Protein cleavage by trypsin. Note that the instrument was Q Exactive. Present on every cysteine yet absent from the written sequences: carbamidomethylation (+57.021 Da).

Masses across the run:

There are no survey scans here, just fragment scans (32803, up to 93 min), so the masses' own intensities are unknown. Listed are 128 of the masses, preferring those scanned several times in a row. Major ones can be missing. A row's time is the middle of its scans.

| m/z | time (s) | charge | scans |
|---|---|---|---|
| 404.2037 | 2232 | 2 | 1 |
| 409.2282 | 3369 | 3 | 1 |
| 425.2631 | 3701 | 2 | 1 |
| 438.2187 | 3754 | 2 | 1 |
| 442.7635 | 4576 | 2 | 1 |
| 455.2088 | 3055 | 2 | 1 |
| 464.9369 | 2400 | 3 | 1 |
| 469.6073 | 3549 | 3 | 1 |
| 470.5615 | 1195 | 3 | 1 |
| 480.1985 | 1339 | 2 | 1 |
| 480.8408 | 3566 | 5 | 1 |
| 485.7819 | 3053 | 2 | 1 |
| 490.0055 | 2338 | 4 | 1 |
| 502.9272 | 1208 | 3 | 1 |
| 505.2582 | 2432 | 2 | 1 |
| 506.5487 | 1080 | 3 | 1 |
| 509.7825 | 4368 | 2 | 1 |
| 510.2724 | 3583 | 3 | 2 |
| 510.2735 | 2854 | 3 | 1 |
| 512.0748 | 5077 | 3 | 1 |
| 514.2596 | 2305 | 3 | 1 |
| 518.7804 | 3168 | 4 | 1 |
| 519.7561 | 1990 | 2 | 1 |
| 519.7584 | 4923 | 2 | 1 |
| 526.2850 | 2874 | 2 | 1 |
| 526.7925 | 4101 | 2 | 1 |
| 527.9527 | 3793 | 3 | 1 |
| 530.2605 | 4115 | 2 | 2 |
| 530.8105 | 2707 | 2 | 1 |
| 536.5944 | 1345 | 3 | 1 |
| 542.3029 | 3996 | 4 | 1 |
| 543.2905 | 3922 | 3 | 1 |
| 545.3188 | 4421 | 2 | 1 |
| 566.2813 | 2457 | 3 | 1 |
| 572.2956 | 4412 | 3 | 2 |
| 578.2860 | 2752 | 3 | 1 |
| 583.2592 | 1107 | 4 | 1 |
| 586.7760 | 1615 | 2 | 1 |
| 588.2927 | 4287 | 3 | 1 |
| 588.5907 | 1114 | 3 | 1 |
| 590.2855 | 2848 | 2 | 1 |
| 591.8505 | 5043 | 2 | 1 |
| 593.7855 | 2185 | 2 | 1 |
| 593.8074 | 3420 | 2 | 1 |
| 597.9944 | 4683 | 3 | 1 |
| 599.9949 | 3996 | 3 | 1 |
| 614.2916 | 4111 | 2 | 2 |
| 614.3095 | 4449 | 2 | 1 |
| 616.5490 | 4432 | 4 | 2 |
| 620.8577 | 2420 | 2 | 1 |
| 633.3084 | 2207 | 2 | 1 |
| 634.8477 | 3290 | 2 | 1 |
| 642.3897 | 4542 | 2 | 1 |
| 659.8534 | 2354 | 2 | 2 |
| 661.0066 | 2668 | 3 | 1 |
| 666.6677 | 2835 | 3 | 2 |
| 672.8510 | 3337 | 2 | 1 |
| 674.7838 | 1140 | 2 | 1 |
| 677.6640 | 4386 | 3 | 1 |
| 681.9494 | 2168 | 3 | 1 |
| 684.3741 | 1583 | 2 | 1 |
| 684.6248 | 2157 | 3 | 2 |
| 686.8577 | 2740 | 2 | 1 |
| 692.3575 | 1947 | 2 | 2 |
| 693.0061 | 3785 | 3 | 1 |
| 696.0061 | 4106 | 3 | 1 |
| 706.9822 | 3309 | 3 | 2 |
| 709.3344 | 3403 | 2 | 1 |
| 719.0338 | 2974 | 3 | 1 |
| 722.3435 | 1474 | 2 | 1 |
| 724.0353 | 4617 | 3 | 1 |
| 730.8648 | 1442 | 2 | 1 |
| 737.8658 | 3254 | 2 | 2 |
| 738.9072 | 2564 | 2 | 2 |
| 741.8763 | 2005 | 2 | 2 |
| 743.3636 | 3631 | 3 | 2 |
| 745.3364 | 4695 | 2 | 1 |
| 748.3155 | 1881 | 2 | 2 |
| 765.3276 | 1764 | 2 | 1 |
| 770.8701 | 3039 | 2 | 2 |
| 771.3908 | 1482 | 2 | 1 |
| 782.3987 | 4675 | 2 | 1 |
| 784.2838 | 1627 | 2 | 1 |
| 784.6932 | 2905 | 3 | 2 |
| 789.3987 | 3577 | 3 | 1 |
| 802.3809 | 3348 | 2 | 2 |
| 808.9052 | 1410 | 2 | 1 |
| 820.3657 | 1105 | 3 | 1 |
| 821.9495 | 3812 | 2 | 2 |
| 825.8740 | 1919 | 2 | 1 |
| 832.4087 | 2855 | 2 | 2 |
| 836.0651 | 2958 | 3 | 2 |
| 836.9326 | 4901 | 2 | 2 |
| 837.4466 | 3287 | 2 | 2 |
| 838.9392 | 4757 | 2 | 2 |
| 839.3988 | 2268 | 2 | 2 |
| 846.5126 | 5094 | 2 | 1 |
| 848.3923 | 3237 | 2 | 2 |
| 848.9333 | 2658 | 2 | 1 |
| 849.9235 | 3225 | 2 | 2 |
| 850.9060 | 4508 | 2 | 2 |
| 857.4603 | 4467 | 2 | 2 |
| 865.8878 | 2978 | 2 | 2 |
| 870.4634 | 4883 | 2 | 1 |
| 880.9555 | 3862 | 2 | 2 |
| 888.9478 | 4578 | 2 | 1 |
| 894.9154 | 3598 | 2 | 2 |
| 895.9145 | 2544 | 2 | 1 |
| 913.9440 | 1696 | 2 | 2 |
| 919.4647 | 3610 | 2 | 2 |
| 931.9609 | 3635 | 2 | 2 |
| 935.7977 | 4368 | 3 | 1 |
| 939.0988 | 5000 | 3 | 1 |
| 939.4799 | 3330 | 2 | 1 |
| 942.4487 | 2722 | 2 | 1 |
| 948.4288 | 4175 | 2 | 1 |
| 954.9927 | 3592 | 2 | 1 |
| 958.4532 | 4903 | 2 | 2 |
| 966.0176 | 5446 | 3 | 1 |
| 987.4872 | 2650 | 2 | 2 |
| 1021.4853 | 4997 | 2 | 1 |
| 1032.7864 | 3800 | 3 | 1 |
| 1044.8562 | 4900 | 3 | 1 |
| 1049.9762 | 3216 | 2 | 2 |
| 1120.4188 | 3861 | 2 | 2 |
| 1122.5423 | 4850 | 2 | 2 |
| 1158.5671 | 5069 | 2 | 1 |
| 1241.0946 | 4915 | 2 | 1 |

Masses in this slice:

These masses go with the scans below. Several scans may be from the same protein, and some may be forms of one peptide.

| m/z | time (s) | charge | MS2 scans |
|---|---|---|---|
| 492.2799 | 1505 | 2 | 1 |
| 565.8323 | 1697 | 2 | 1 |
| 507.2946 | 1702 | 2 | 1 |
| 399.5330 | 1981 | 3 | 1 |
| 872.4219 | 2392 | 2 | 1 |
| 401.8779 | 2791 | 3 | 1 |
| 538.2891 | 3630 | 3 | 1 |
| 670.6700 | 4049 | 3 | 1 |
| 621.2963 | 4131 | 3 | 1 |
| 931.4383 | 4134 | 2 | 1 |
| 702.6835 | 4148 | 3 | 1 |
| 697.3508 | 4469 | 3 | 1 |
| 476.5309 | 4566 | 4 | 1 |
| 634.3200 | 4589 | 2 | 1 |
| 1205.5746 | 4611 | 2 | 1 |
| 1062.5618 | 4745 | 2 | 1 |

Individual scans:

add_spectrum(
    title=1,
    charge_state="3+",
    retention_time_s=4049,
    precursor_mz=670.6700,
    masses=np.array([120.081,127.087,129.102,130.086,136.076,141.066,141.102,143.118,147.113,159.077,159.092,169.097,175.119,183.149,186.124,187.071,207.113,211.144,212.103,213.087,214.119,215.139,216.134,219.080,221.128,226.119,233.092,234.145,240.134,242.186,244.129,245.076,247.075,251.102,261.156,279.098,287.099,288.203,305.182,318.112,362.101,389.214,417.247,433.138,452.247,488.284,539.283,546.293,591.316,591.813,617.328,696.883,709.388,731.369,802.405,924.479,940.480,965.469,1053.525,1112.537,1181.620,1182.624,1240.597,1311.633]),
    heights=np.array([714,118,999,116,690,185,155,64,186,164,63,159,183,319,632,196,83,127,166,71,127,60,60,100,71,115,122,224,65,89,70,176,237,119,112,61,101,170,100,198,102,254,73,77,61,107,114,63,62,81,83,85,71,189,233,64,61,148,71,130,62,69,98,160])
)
Ranked matches:
1. NVDELKAQFYANAEELR (confident, 99%)
Fragment ions: 120.08: immonium F; 136.08: immonium Y; 175.12: y1; 186.12: a2; 214.12: b2; 288.20: y2; 417.25: y3; 546.29: y4; 617.33: y5; 731.37: y6; 802.41: y7; 965.47: y8; 1112.54: y9; 1240.60: y10; 1311.63: y11

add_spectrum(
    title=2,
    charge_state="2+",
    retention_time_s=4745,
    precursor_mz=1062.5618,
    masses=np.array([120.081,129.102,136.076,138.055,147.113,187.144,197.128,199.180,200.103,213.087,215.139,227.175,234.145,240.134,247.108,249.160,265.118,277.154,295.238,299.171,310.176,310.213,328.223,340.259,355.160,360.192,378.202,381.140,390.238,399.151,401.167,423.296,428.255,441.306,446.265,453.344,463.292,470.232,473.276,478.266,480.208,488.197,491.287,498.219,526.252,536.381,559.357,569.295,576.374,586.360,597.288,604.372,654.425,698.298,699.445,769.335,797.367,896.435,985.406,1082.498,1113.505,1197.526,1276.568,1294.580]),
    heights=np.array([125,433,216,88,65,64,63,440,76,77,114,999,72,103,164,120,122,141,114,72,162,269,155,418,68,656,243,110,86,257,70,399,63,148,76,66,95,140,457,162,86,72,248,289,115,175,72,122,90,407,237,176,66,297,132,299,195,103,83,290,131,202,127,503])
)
Ranked matches:
1. LLIYTILPDGEVVGDSEKY (probable, 95%)
Fragment ions: 136.08: immonium Y; 199.18: a2; 227.18: b2; 310.18: y2; 310.21: internal-TIL-H2O; 328.22: internal-TIL; 340.26: b3; 360.19: internal-IYT-H2O; 378.20: internal-IYT; 390.24: internal-LIY; 399.15: internal-PDGE; 401.17: internal-DGEV; 491.29: internal-LIYT; 498.22: internal-PDGEV; 526.25: y4; 576.37: a5; 586.36: b5-H2O; 597.29: internal-PDGEVV; 604.37: b5; 698.30: y6; 699.45: b6-H2O; 797.37: y7; 896.44: y8; 1082.50: y10; 1197.53: y11; 1276.57: y12-H2O; 1294.58: y12

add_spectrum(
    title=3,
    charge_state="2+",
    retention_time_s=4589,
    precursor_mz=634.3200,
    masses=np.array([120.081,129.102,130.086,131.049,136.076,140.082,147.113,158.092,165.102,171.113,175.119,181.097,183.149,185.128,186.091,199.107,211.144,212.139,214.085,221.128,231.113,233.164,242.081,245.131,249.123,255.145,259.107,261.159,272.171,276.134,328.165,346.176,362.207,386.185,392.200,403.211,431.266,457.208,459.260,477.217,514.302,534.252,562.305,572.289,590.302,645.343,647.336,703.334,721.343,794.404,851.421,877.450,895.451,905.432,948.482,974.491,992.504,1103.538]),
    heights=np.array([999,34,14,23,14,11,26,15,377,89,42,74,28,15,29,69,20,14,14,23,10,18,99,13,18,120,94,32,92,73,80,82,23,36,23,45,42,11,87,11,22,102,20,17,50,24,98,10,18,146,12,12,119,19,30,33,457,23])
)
Ranked matches:
1. FQPTFLMMPR (confident, 99%)
Fragment ions: 120.08: immonium F; 158.09: y1-NH3; 171.11: internal-PT-CO; 175.12: y1; 181.10: internal-PT-H2O; 199.11: internal-PT; 221.13: internal-TF-CO; 231.11: internal-TF-H2O; 233.16: internal-FL-CO; 245.13: internal-LM; 249.12: internal-TF; 255.15: y2-NH3; 259.11: b2-NH3; 261.16: internal-FL; 272.17: y2; 276.13: b2; 328.17: internal-PTF-H2O; 346.18: internal-PTF; 362.21: internal-TFL; 386.19: y3-NH3; 392.20: internal-FLM; 403.21: y3; 457.21: b4-NH3; 459.26: internal-PTFL; 534.25: y4; 590.30: internal-PTFLM; 647.34: y5; 721.34: internal-PTFLMM; 794.40: y6; 895.45: y7; 974.49: y8-H2O; 992.50: y8; 1103.54: y9-NH3

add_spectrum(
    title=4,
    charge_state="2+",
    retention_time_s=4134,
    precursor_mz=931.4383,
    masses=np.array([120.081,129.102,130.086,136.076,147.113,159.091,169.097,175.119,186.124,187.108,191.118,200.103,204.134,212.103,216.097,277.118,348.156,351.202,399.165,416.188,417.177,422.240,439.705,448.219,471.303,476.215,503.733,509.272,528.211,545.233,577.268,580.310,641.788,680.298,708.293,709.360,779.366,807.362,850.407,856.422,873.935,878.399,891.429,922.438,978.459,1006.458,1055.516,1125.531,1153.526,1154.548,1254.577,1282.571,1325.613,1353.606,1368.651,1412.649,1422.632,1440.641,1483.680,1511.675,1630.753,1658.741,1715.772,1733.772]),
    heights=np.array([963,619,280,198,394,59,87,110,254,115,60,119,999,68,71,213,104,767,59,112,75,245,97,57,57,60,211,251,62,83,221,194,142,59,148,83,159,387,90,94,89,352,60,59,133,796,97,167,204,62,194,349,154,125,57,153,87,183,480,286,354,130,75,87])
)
Ranked matches:
1. DSGREYVAQFEASAFGK (confident, 99%)
Fragment ions: 120.08: immonium F; 129.10: y1-H2O; 130.09: y1-NH3; 136.08: immonium Y; 147.11: y1; 186.12: y2-H2O; 187.11: y2-NH3; 200.10: internal-AQ; 204.13: y2; 277.12: internal-FE; 348.16: internal-FEA; 351.20: y3; 399.17: b4-NH3; 416.19: b4; 422.24: y4; 439.71: b8 2+; 476.22: internal-AQFE; 503.73: b9 2+; 509.27: y5; 545.23: b5; 577.27: b10 2+; 580.31: y6; 641.79: b11 2+; 680.30: a6; 708.29: b6; 779.37: a7; 807.36: b7; 850.41: a8; 856.42: y8; 878.40: b8; 922.44: precursor-H2O 2+; 978.46: a9; 1006.46: b9; 1055.52: y10; 1125.53: a10; 1153.53: b10; 1254.58: a11; 1282.57: b11; 1325.61: a12; 1353.61: b12; 1412.65: a13; 1422.63: b13-H2O; 1440.64: b13; 1483.68: a14; 1511.68: b14; 1630.75: a15; 1658.74: b15; 1715.77: b16

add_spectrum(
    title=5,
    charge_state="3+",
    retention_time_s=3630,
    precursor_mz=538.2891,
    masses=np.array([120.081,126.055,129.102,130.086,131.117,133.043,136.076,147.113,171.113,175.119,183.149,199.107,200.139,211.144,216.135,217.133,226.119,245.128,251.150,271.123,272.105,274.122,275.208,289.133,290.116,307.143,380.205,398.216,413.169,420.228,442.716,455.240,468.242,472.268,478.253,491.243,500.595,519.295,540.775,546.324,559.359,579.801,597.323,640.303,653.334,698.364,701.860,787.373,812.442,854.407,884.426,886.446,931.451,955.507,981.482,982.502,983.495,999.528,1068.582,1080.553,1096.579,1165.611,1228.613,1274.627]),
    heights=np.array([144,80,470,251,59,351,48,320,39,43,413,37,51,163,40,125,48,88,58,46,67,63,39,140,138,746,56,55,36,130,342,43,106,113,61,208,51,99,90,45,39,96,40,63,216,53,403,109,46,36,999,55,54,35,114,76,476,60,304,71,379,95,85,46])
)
Ranked matches:
1. LPPFARPEADVLCK (confident, 99%)
Fragment ions: 120.08: immonium F; 129.10: y1-H2O; 130.09: y1-NH3; 133.04: immonium C(cam); 147.11: y1; 183.15: a2; 211.14: b2; 289.13: y2-H2O; 290.12: y2-NH3; 307.14: y2; 413.17: internal-PEAD; 420.23: y3; 468.24: y12 3+; 472.27: internal-PFAR; 500.60: y13 3+; 519.30: y4; 579.80: y10 2+; 597.32: b11 2+; 653.33: y11 2+; 698.36: internal-PFARPE; 701.86: y12 2+; 931.45: y8

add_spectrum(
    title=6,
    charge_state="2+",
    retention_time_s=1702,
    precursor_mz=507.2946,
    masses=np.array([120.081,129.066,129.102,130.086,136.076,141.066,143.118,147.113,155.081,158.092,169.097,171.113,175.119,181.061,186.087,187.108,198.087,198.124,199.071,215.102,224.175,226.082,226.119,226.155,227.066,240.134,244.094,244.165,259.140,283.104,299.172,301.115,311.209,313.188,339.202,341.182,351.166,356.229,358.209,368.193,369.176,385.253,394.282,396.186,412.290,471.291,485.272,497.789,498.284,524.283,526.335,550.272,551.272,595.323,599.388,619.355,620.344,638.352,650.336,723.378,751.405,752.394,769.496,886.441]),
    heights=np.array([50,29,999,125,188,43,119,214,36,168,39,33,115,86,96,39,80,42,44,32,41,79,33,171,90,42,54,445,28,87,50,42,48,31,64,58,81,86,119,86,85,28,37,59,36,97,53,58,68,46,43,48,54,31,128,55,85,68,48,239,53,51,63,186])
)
Ranked matches:
1. QDGIKLNPK selected as M+1 (probable, 90%)
Fragment ions: 129.10: y1-H2O; 130.09: y1-NH3; 147.11: y1; 226.08: b2-H2O; 226.16: y2-H2O; 227.07: b2-NH3; 244.09: b2; 244.17: y2; 283.10: b3-H2O; 301.12: b3; 341.18: y3-NH3; 356.23: internal-KLN; 358.21: y3; 385.25: y7 2+; 396.19: b4-H2O; 412.29: internal-GIKL; 471.29: y4; 497.79: precursor-H2O 2+; 498.28: precursor-NH3 2+; 524.28: b5-H2O; 599.39: y5; 638.35: b6-NH3; 751.41: b7-H2O; 752.39: b7-NH3; 769.50: y7

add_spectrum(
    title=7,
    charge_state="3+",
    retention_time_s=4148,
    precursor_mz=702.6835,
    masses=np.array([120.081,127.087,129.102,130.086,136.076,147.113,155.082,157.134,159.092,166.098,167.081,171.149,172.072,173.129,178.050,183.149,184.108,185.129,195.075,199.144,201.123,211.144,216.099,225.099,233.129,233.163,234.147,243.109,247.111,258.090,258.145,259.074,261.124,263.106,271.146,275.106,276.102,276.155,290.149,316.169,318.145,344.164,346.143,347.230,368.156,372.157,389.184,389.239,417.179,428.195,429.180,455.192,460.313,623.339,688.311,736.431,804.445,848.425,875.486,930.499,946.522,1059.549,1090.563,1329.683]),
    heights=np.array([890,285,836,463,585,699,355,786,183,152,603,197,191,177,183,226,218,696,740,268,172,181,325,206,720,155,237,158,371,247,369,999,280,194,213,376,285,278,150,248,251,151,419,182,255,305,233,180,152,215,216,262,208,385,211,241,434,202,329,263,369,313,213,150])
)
Ranked matches:
1. QM(ox)LGPYAGNVEGHLSFLEK (confident, 99%)
Fragment ions: 120.08: immonium F; 129.10: y1-H2O; 130.09: y1-NH3; 136.08: immonium Y; 147.11: y1; 243.11: internal-AGN; 258.09: b2-H2O; 258.15: y2-H2O; 259.07: b2-NH3; 276.10: b2; 276.16: y2; 318.15: internal-M(ox)LG; 372.16: b3-NH3; 389.18: b3; 389.24: y3; 428.20: b4-H2O; 429.18: b4-NH3; 623.34: y5; 688.31: b6-H2O; 736.43: y6; 930.50: y8; 1059.55: y9; 1329.68: y12

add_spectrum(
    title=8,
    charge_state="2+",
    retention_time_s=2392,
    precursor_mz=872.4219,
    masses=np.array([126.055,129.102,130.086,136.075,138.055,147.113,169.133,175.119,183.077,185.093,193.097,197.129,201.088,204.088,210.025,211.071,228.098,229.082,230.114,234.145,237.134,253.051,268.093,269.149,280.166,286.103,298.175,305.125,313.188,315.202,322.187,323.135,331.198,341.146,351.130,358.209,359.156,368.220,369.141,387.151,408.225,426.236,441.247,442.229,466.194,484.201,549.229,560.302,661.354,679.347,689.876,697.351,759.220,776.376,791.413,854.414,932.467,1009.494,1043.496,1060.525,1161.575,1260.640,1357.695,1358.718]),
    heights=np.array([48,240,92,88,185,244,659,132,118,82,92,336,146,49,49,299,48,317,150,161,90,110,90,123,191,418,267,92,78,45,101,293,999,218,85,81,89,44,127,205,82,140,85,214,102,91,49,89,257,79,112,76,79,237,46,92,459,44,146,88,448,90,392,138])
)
Ranked matches:
1. (ac)-ADGTPVTQGVDTTQPSK (probable, 85%)
Fragment ions: 129.10: y1-H2O; 130.09: y1-NH3; 147.11: y1; 169.13: internal-PV-CO; 185.09: internal-PS; 197.13: internal-PV; 201.09: a2; 211.07: b2-H2O; 229.08: b2; 230.11: internal-TQ; 234.15: y2; 268.09: b3-H2O; 280.17: internal-TPV-H2O; 286.10: b3; 298.18: internal-TPV; 313.19: y3-H2O; 331.20: y3; 359.16: a4; 369.14: b4-H2O; 387.15: b4; 426.24: internal-PVTQ; 441.25: y4-H2O; 442.23: y4-NH3; 466.19: b5-H2O; 484.20: b5; 560.30: y5; 661.35: y6; 679.35: y13 2+; 776.38: y7; 932.47: y9; 1043.50: y10-NH3; 1060.53: y10; 1161.58: y11; 1260.64: y12; 1357.70: y13

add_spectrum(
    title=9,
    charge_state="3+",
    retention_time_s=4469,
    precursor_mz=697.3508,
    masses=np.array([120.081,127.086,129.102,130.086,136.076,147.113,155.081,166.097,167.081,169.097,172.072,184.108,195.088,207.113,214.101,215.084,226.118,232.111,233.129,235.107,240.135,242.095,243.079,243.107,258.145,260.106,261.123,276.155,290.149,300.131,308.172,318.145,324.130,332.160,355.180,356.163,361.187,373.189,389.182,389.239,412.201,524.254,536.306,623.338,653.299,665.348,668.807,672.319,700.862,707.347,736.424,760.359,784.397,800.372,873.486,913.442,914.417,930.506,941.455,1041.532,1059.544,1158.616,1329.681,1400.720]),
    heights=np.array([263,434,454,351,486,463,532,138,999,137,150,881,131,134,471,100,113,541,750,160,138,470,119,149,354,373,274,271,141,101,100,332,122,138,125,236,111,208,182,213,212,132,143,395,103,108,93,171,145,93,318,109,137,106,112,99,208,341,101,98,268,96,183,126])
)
Compared with scan 7, this peptide measures about 16.00 Da lighter. The peaks in common include that scan's y1, y2, y3, y5, y6, y8, y9 and y12. Moved by the same mass: scan 7's b2 to 260.11, b3 to 373.19.
Ranked matches:
1. QMLGPYAGNVEGHLSFLEK (confident, 99%)
Fragment ions: 120.08: immonium F; 127.09: internal-GP-CO; 129.10: y1-H2O; 130.09: y1-NH3; 136.08: immonium Y; 147.11: y1; 155.08: internal-GP; 172.07: internal-GN; 195.09: internal-GH; 207.11: internal-YA-CO; 232.11: a2; 233.13: internal-PY-CO; 235.11: internal-YA; 242.10: b2-H2O; 243.08: b2-NH3; 243.11: internal-AGN; 258.15: y2-H2O; 260.11: b2; 261.12: internal-PY; 276.16: y2; 308.17: internal-GHL; 318.15: internal-GPY; 324.13: internal-EGH; 332.16: internal-PYA; 355.18: b3-H2O; 356.16: b3-NH3; 373.19: b3; 389.18: internal-GPYA; 389.24: y3; 412.20: b4-H2O; 536.31: y4; 623.34: y5; 665.35: y12 2+; 668.81: b13-H2O 2+; 672.32: b6-H2O; 700.86: y13 2+; 736.42: y6; 800.37: b8-H2O; 873.49: y7; 914.42: b9-H2O; 930.51: y8; 1041.53: y9-H2O; 1059.54: y9; 1158.62: y10; 1329.68: y12; 1400.72: y13

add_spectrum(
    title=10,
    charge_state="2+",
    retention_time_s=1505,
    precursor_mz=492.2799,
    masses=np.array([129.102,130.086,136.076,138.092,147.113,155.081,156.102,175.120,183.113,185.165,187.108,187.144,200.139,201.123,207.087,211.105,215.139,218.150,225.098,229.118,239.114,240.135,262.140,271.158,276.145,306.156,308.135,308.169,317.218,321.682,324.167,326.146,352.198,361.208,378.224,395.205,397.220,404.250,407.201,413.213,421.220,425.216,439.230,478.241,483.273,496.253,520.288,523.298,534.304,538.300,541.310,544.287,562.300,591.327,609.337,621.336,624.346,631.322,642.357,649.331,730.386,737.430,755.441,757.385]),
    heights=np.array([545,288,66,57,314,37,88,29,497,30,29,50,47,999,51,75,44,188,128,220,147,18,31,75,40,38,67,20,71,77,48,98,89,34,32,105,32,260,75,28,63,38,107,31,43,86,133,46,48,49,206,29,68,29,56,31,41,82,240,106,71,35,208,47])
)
Ranked matches:
1. EVLTHSVAK (confident, 99%)
Fragment ions: 129.10: y1-H2O; 130.09: y1-NH3; 147.11: y1; 187.11: internal-SV; 187.14: internal-LT-CO; 200.14: y2-H2O; 201.12: a2; 207.09: internal-HS-H2O; 211.11: b2-H2O; 215.14: internal-LT; 218.15: y2; 225.10: internal-HS; 229.12: b2; 239.11: internal-TH; 271.16: y5 2+; 306.16: internal-HSV-H2O; 308.14: internal-THS-H2O; 317.22: y3; 321.68: y6 2+; 324.17: internal-HSV; 326.15: internal-THS; 352.20: internal-LTH; 378.22: y7 2+; 395.21: internal-HSVA; 404.25: y4; 425.22: internal-THSV; 439.23: internal-LTHS; 483.27: precursor-H2O 2+; 523.30: y5-H2O; 541.31: y5; 562.30: b5-H2O; 624.35: y6-H2O; 642.36: y6; 649.33: b6-H2O; 737.43: y7-H2O; 755.44: y7

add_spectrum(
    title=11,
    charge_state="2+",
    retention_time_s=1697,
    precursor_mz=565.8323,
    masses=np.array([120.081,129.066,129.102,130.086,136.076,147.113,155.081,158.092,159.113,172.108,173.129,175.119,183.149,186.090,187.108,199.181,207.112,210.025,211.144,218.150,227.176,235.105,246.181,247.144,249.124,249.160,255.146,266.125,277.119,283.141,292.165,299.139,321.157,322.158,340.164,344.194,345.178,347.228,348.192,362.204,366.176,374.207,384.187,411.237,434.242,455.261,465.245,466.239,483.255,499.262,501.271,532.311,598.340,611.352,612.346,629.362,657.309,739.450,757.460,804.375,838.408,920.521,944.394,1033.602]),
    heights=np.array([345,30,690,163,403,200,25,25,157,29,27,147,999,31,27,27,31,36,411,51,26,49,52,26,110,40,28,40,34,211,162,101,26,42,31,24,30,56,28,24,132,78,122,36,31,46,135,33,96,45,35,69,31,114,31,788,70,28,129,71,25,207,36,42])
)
Ranked matches:
1. PIYKPGQTVK (confident, 99%)
Fragment ions: 129.10: y1-H2O; 130.09: y1-NH3; 136.08: immonium Y; 147.11: y1; 155.08: internal-PG; 183.15: a2; 211.14: b2; 246.18: y2; 283.14: internal-PGQ; 292.17: internal-YK; 347.23: y3; 374.21: b3; 384.19: internal-PGQT; 411.24: internal-KPGQ; 434.24: b8-H2O 2+; 483.26: internal-PGQTV; 532.31: y5; 611.35: y6-H2O; 629.36: y6; 739.45: y7-H2O; 757.46: y7; 920.52: y8; 1033.60: y9

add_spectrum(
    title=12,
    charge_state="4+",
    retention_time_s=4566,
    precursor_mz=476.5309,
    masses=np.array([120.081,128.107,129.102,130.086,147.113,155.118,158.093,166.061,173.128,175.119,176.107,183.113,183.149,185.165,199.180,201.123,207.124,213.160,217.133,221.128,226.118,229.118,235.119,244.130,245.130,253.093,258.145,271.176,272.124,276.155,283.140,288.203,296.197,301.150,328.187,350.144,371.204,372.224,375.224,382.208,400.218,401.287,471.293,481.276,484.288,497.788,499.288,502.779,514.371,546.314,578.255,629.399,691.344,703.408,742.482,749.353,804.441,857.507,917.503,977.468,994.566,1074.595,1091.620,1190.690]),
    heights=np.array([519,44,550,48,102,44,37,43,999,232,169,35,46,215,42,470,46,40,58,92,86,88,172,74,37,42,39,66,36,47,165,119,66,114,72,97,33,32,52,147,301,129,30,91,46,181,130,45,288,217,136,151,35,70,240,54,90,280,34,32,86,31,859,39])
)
Ranked matches:
1. LSLVGDKVPHDLDILLR (confident, 99%)
Fragment ions: 158.09: y1-NH3; 173.13: a2; 175.12: y1; 183.11: b2-H2O; 185.17: internal-LV-CO; 201.12: b2; 207.12: internal-PH-CO; 213.16: internal-LV; 229.12: internal-DL; 235.12: internal-PH; 244.13: internal-DK; 253.09: internal-HD; 271.18: y2-NH3; 272.12: internal-VGD; 288.20: y2; 296.20: b3-H2O; 301.15: internal-GDK; 350.14: internal-PHD; 400.22: internal-VGDK; 401.29: y3; 497.79: y8 2+; 514.37: y4; 546.31: y9 2+; 578.26: internal-PHDLD; 629.40: y5; 691.34: internal-PHDLDI; 742.48: y6; 857.51: y7; 994.57: y8; 1074.60: y9-NH3; 1091.62: y9; 1190.69: y10

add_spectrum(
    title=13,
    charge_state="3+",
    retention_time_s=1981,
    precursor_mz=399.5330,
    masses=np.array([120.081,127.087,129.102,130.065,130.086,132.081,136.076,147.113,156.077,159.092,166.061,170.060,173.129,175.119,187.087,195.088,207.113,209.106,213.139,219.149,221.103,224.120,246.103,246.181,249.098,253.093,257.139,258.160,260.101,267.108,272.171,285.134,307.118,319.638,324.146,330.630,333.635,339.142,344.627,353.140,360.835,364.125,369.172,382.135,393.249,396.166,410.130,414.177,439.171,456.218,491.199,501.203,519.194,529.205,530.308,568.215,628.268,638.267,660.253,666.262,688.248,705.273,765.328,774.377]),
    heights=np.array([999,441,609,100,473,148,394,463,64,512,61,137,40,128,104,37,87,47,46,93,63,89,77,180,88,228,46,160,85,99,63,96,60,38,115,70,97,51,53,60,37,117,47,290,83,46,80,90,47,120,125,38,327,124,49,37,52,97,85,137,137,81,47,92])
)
Ranked matches:
1. VWHDEHFVK (confident, 98%)
Fragment ions: 120.08: immonium F; 129.10: y1-H2O; 130.09: y1-NH3; 147.11: y1; 159.09: immonium W; 246.18: y2; 258.16: a2; 364.13: internal-HDE-H2O; 382.14: internal-HDE; 393.25: y3; 396.17: internal-EHF-H2O; 414.18: internal-EHF; 439.17: internal-WHD; 456.22: y7 2+; 519.19: internal-HDEH; 529.21: internal-DEHF; 530.31: y4; 568.22: internal-WHDE; 774.38: y6

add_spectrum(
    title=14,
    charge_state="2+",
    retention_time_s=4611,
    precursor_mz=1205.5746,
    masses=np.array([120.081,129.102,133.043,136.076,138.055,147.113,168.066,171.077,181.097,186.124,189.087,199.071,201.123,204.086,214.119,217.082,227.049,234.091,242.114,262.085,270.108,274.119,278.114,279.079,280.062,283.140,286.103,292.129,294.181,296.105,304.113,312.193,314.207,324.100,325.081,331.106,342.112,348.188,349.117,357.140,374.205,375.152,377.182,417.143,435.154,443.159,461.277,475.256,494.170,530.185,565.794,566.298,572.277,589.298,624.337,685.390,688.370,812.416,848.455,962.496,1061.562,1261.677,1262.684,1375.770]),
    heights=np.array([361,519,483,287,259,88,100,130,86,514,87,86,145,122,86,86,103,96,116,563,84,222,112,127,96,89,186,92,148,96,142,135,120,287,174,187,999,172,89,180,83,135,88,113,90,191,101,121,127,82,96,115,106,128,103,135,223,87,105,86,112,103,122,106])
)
Ranked matches:
1. STGKPTLYNVSLIMSDTASTCY selected as M+1 (probable, 90%)
Fragment ions: 133.04: immonium C(cam); 136.08: immonium Y; 171.08: b2-H2O; 189.09: b2; 286.10: internal-SDT-H2O; 294.18: internal-PTL-H2O; 304.11: internal-SDT; 312.19: internal-PTL; 314.21: internal-SLI; 324.10: y2-H2O; 331.11: internal-STC-H2O; 342.11: y2; 349.12: internal-STC; 374.21: b4; 375.15: internal-SDTA; 377.18: internal-YNV; 435.15: internal-MSDT; 443.16: y3; 475.26: internal-PTLY; 530.19: y4; 565.79: b11-H2O 2+; 566.30: b11-H2O 2+ isotope; 589.30: internal-PTLYN; 685.39: b7; 688.37: internal-PTLYNV; 848.46: b8; 962.50: b9; 1061.56: b10; 1261.68: b12; 1262.68: b12 isotope

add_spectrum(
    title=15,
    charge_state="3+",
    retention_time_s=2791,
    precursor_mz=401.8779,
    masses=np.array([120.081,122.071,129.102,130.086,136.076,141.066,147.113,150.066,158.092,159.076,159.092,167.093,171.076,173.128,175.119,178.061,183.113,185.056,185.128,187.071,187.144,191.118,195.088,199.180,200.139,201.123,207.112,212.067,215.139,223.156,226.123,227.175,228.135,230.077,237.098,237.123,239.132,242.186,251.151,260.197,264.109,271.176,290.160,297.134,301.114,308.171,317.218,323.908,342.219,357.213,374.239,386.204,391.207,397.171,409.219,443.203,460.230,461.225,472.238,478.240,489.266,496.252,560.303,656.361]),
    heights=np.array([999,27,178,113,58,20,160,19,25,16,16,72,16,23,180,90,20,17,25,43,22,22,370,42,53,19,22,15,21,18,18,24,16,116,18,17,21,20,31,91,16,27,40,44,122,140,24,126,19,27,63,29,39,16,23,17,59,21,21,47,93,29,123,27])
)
Ranked matches:
1. GHLTSFADNLK selected as M+1 (confident, 99%)
Fragment ions: 120.08: immonium F; 129.10: y1-H2O; 130.09: y1-NH3; 147.11: y1; 159.08: internal-AD-CO; 167.09: a2; 187.07: internal-AD; 187.14: internal-LT-CO; 195.09: b2; 200.14: internal-NL-CO; 215.14: internal-LT; 223.16: internal-HL-CO; 228.14: internal-NL; 230.08: internal-DN; 242.19: y2-H2O; 251.15: internal-HL; 260.20: y2; 290.16: b3-H2O; 301.11: internal-ADN; 308.17: b3; 357.21: y3-NH3; 374.24: y3; 391.21: b4-H2O; 409.22: b4; 472.24: y4-NH3; 478.24: b5-H2O; 489.27: y4; 496.25: b5; 560.30: y5

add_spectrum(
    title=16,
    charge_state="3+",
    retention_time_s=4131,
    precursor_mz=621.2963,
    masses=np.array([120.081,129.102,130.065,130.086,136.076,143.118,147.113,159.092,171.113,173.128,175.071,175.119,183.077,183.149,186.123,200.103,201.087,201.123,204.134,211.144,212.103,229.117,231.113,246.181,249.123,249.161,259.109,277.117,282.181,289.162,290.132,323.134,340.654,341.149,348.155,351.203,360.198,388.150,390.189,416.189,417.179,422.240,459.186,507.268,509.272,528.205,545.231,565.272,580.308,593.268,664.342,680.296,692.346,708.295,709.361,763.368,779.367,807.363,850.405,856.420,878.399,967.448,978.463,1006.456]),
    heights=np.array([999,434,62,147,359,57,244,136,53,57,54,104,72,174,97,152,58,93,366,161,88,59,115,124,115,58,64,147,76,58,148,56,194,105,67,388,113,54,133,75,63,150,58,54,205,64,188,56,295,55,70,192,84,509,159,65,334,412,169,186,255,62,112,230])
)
The same neutral mass as scan 4, at another charge and at about the same time. Shared peaks include that scan's b9, y1, y2, y3, y4, y5, y6 and y8.
Ranked matches:
1. DSGREYVAQFEASAFGK (confident, 99%)
Fragment ions: 120.08: immonium F; 129.10: y1-H2O; 130.09: y1-NH3; 136.08: immonium Y; 143.12: internal-VA-CO; 147.11: y1; 171.11: internal-VA; 175.07: a2; 183.08: internal-EA-H2O; 186.12: y2-H2O; 200.10: internal-AQ; 201.09: internal-EA; 204.13: y2; 249.12: internal-FE-CO; 259.11: internal-FE-H2O; 277.12: internal-FE; 348.16: internal-FEA; 351.20: y3; 416.19: b4; 422.24: y4; 509.27: y5; 528.21: b5-NH3; 545.23: b5; 580.31: y6; 680.30: a6; 708.30: b6; 779.37: a7; 807.36: b7; 850.41: a8; 856.42: y8; 878.40: b8; 967.45: y9-NH3; 978.46: a9; 1006.46: b9

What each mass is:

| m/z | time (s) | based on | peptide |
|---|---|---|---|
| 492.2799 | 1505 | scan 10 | EVLTHSVAK |
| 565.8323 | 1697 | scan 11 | PIYKPGQTVK |
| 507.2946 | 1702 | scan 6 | QDGIKLNPK selected as M+1 |
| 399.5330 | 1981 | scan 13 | VWHDEHFVK |
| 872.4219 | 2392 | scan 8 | (ac)-ADGTPVTQGVDTTQPSK |
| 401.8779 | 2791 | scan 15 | GHLTSFADNLK selected as M+1 |
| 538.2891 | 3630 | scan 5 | LPPFARPEADVLCK |
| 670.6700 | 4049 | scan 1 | NVDELKAQFYANAEELR |
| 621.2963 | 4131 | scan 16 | DSGREYVAQFEASAFGK |
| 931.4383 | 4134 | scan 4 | DSGREYVAQFEASAFGK |
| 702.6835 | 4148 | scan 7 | QM(ox)LGPYAGNVEGHLSFLEK |
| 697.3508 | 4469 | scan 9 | QMLGPYAGNVEGHLSFLEK |
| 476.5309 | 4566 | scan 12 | LSLVGDKVPHDLDILLR |
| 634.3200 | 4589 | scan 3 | FQPTFLMMPR |
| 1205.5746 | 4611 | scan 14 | STGKPTLYNVSLIMSDTASTCY selected as M+1 |
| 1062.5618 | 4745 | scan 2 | LLIYTILPDGEVVGDSEKY |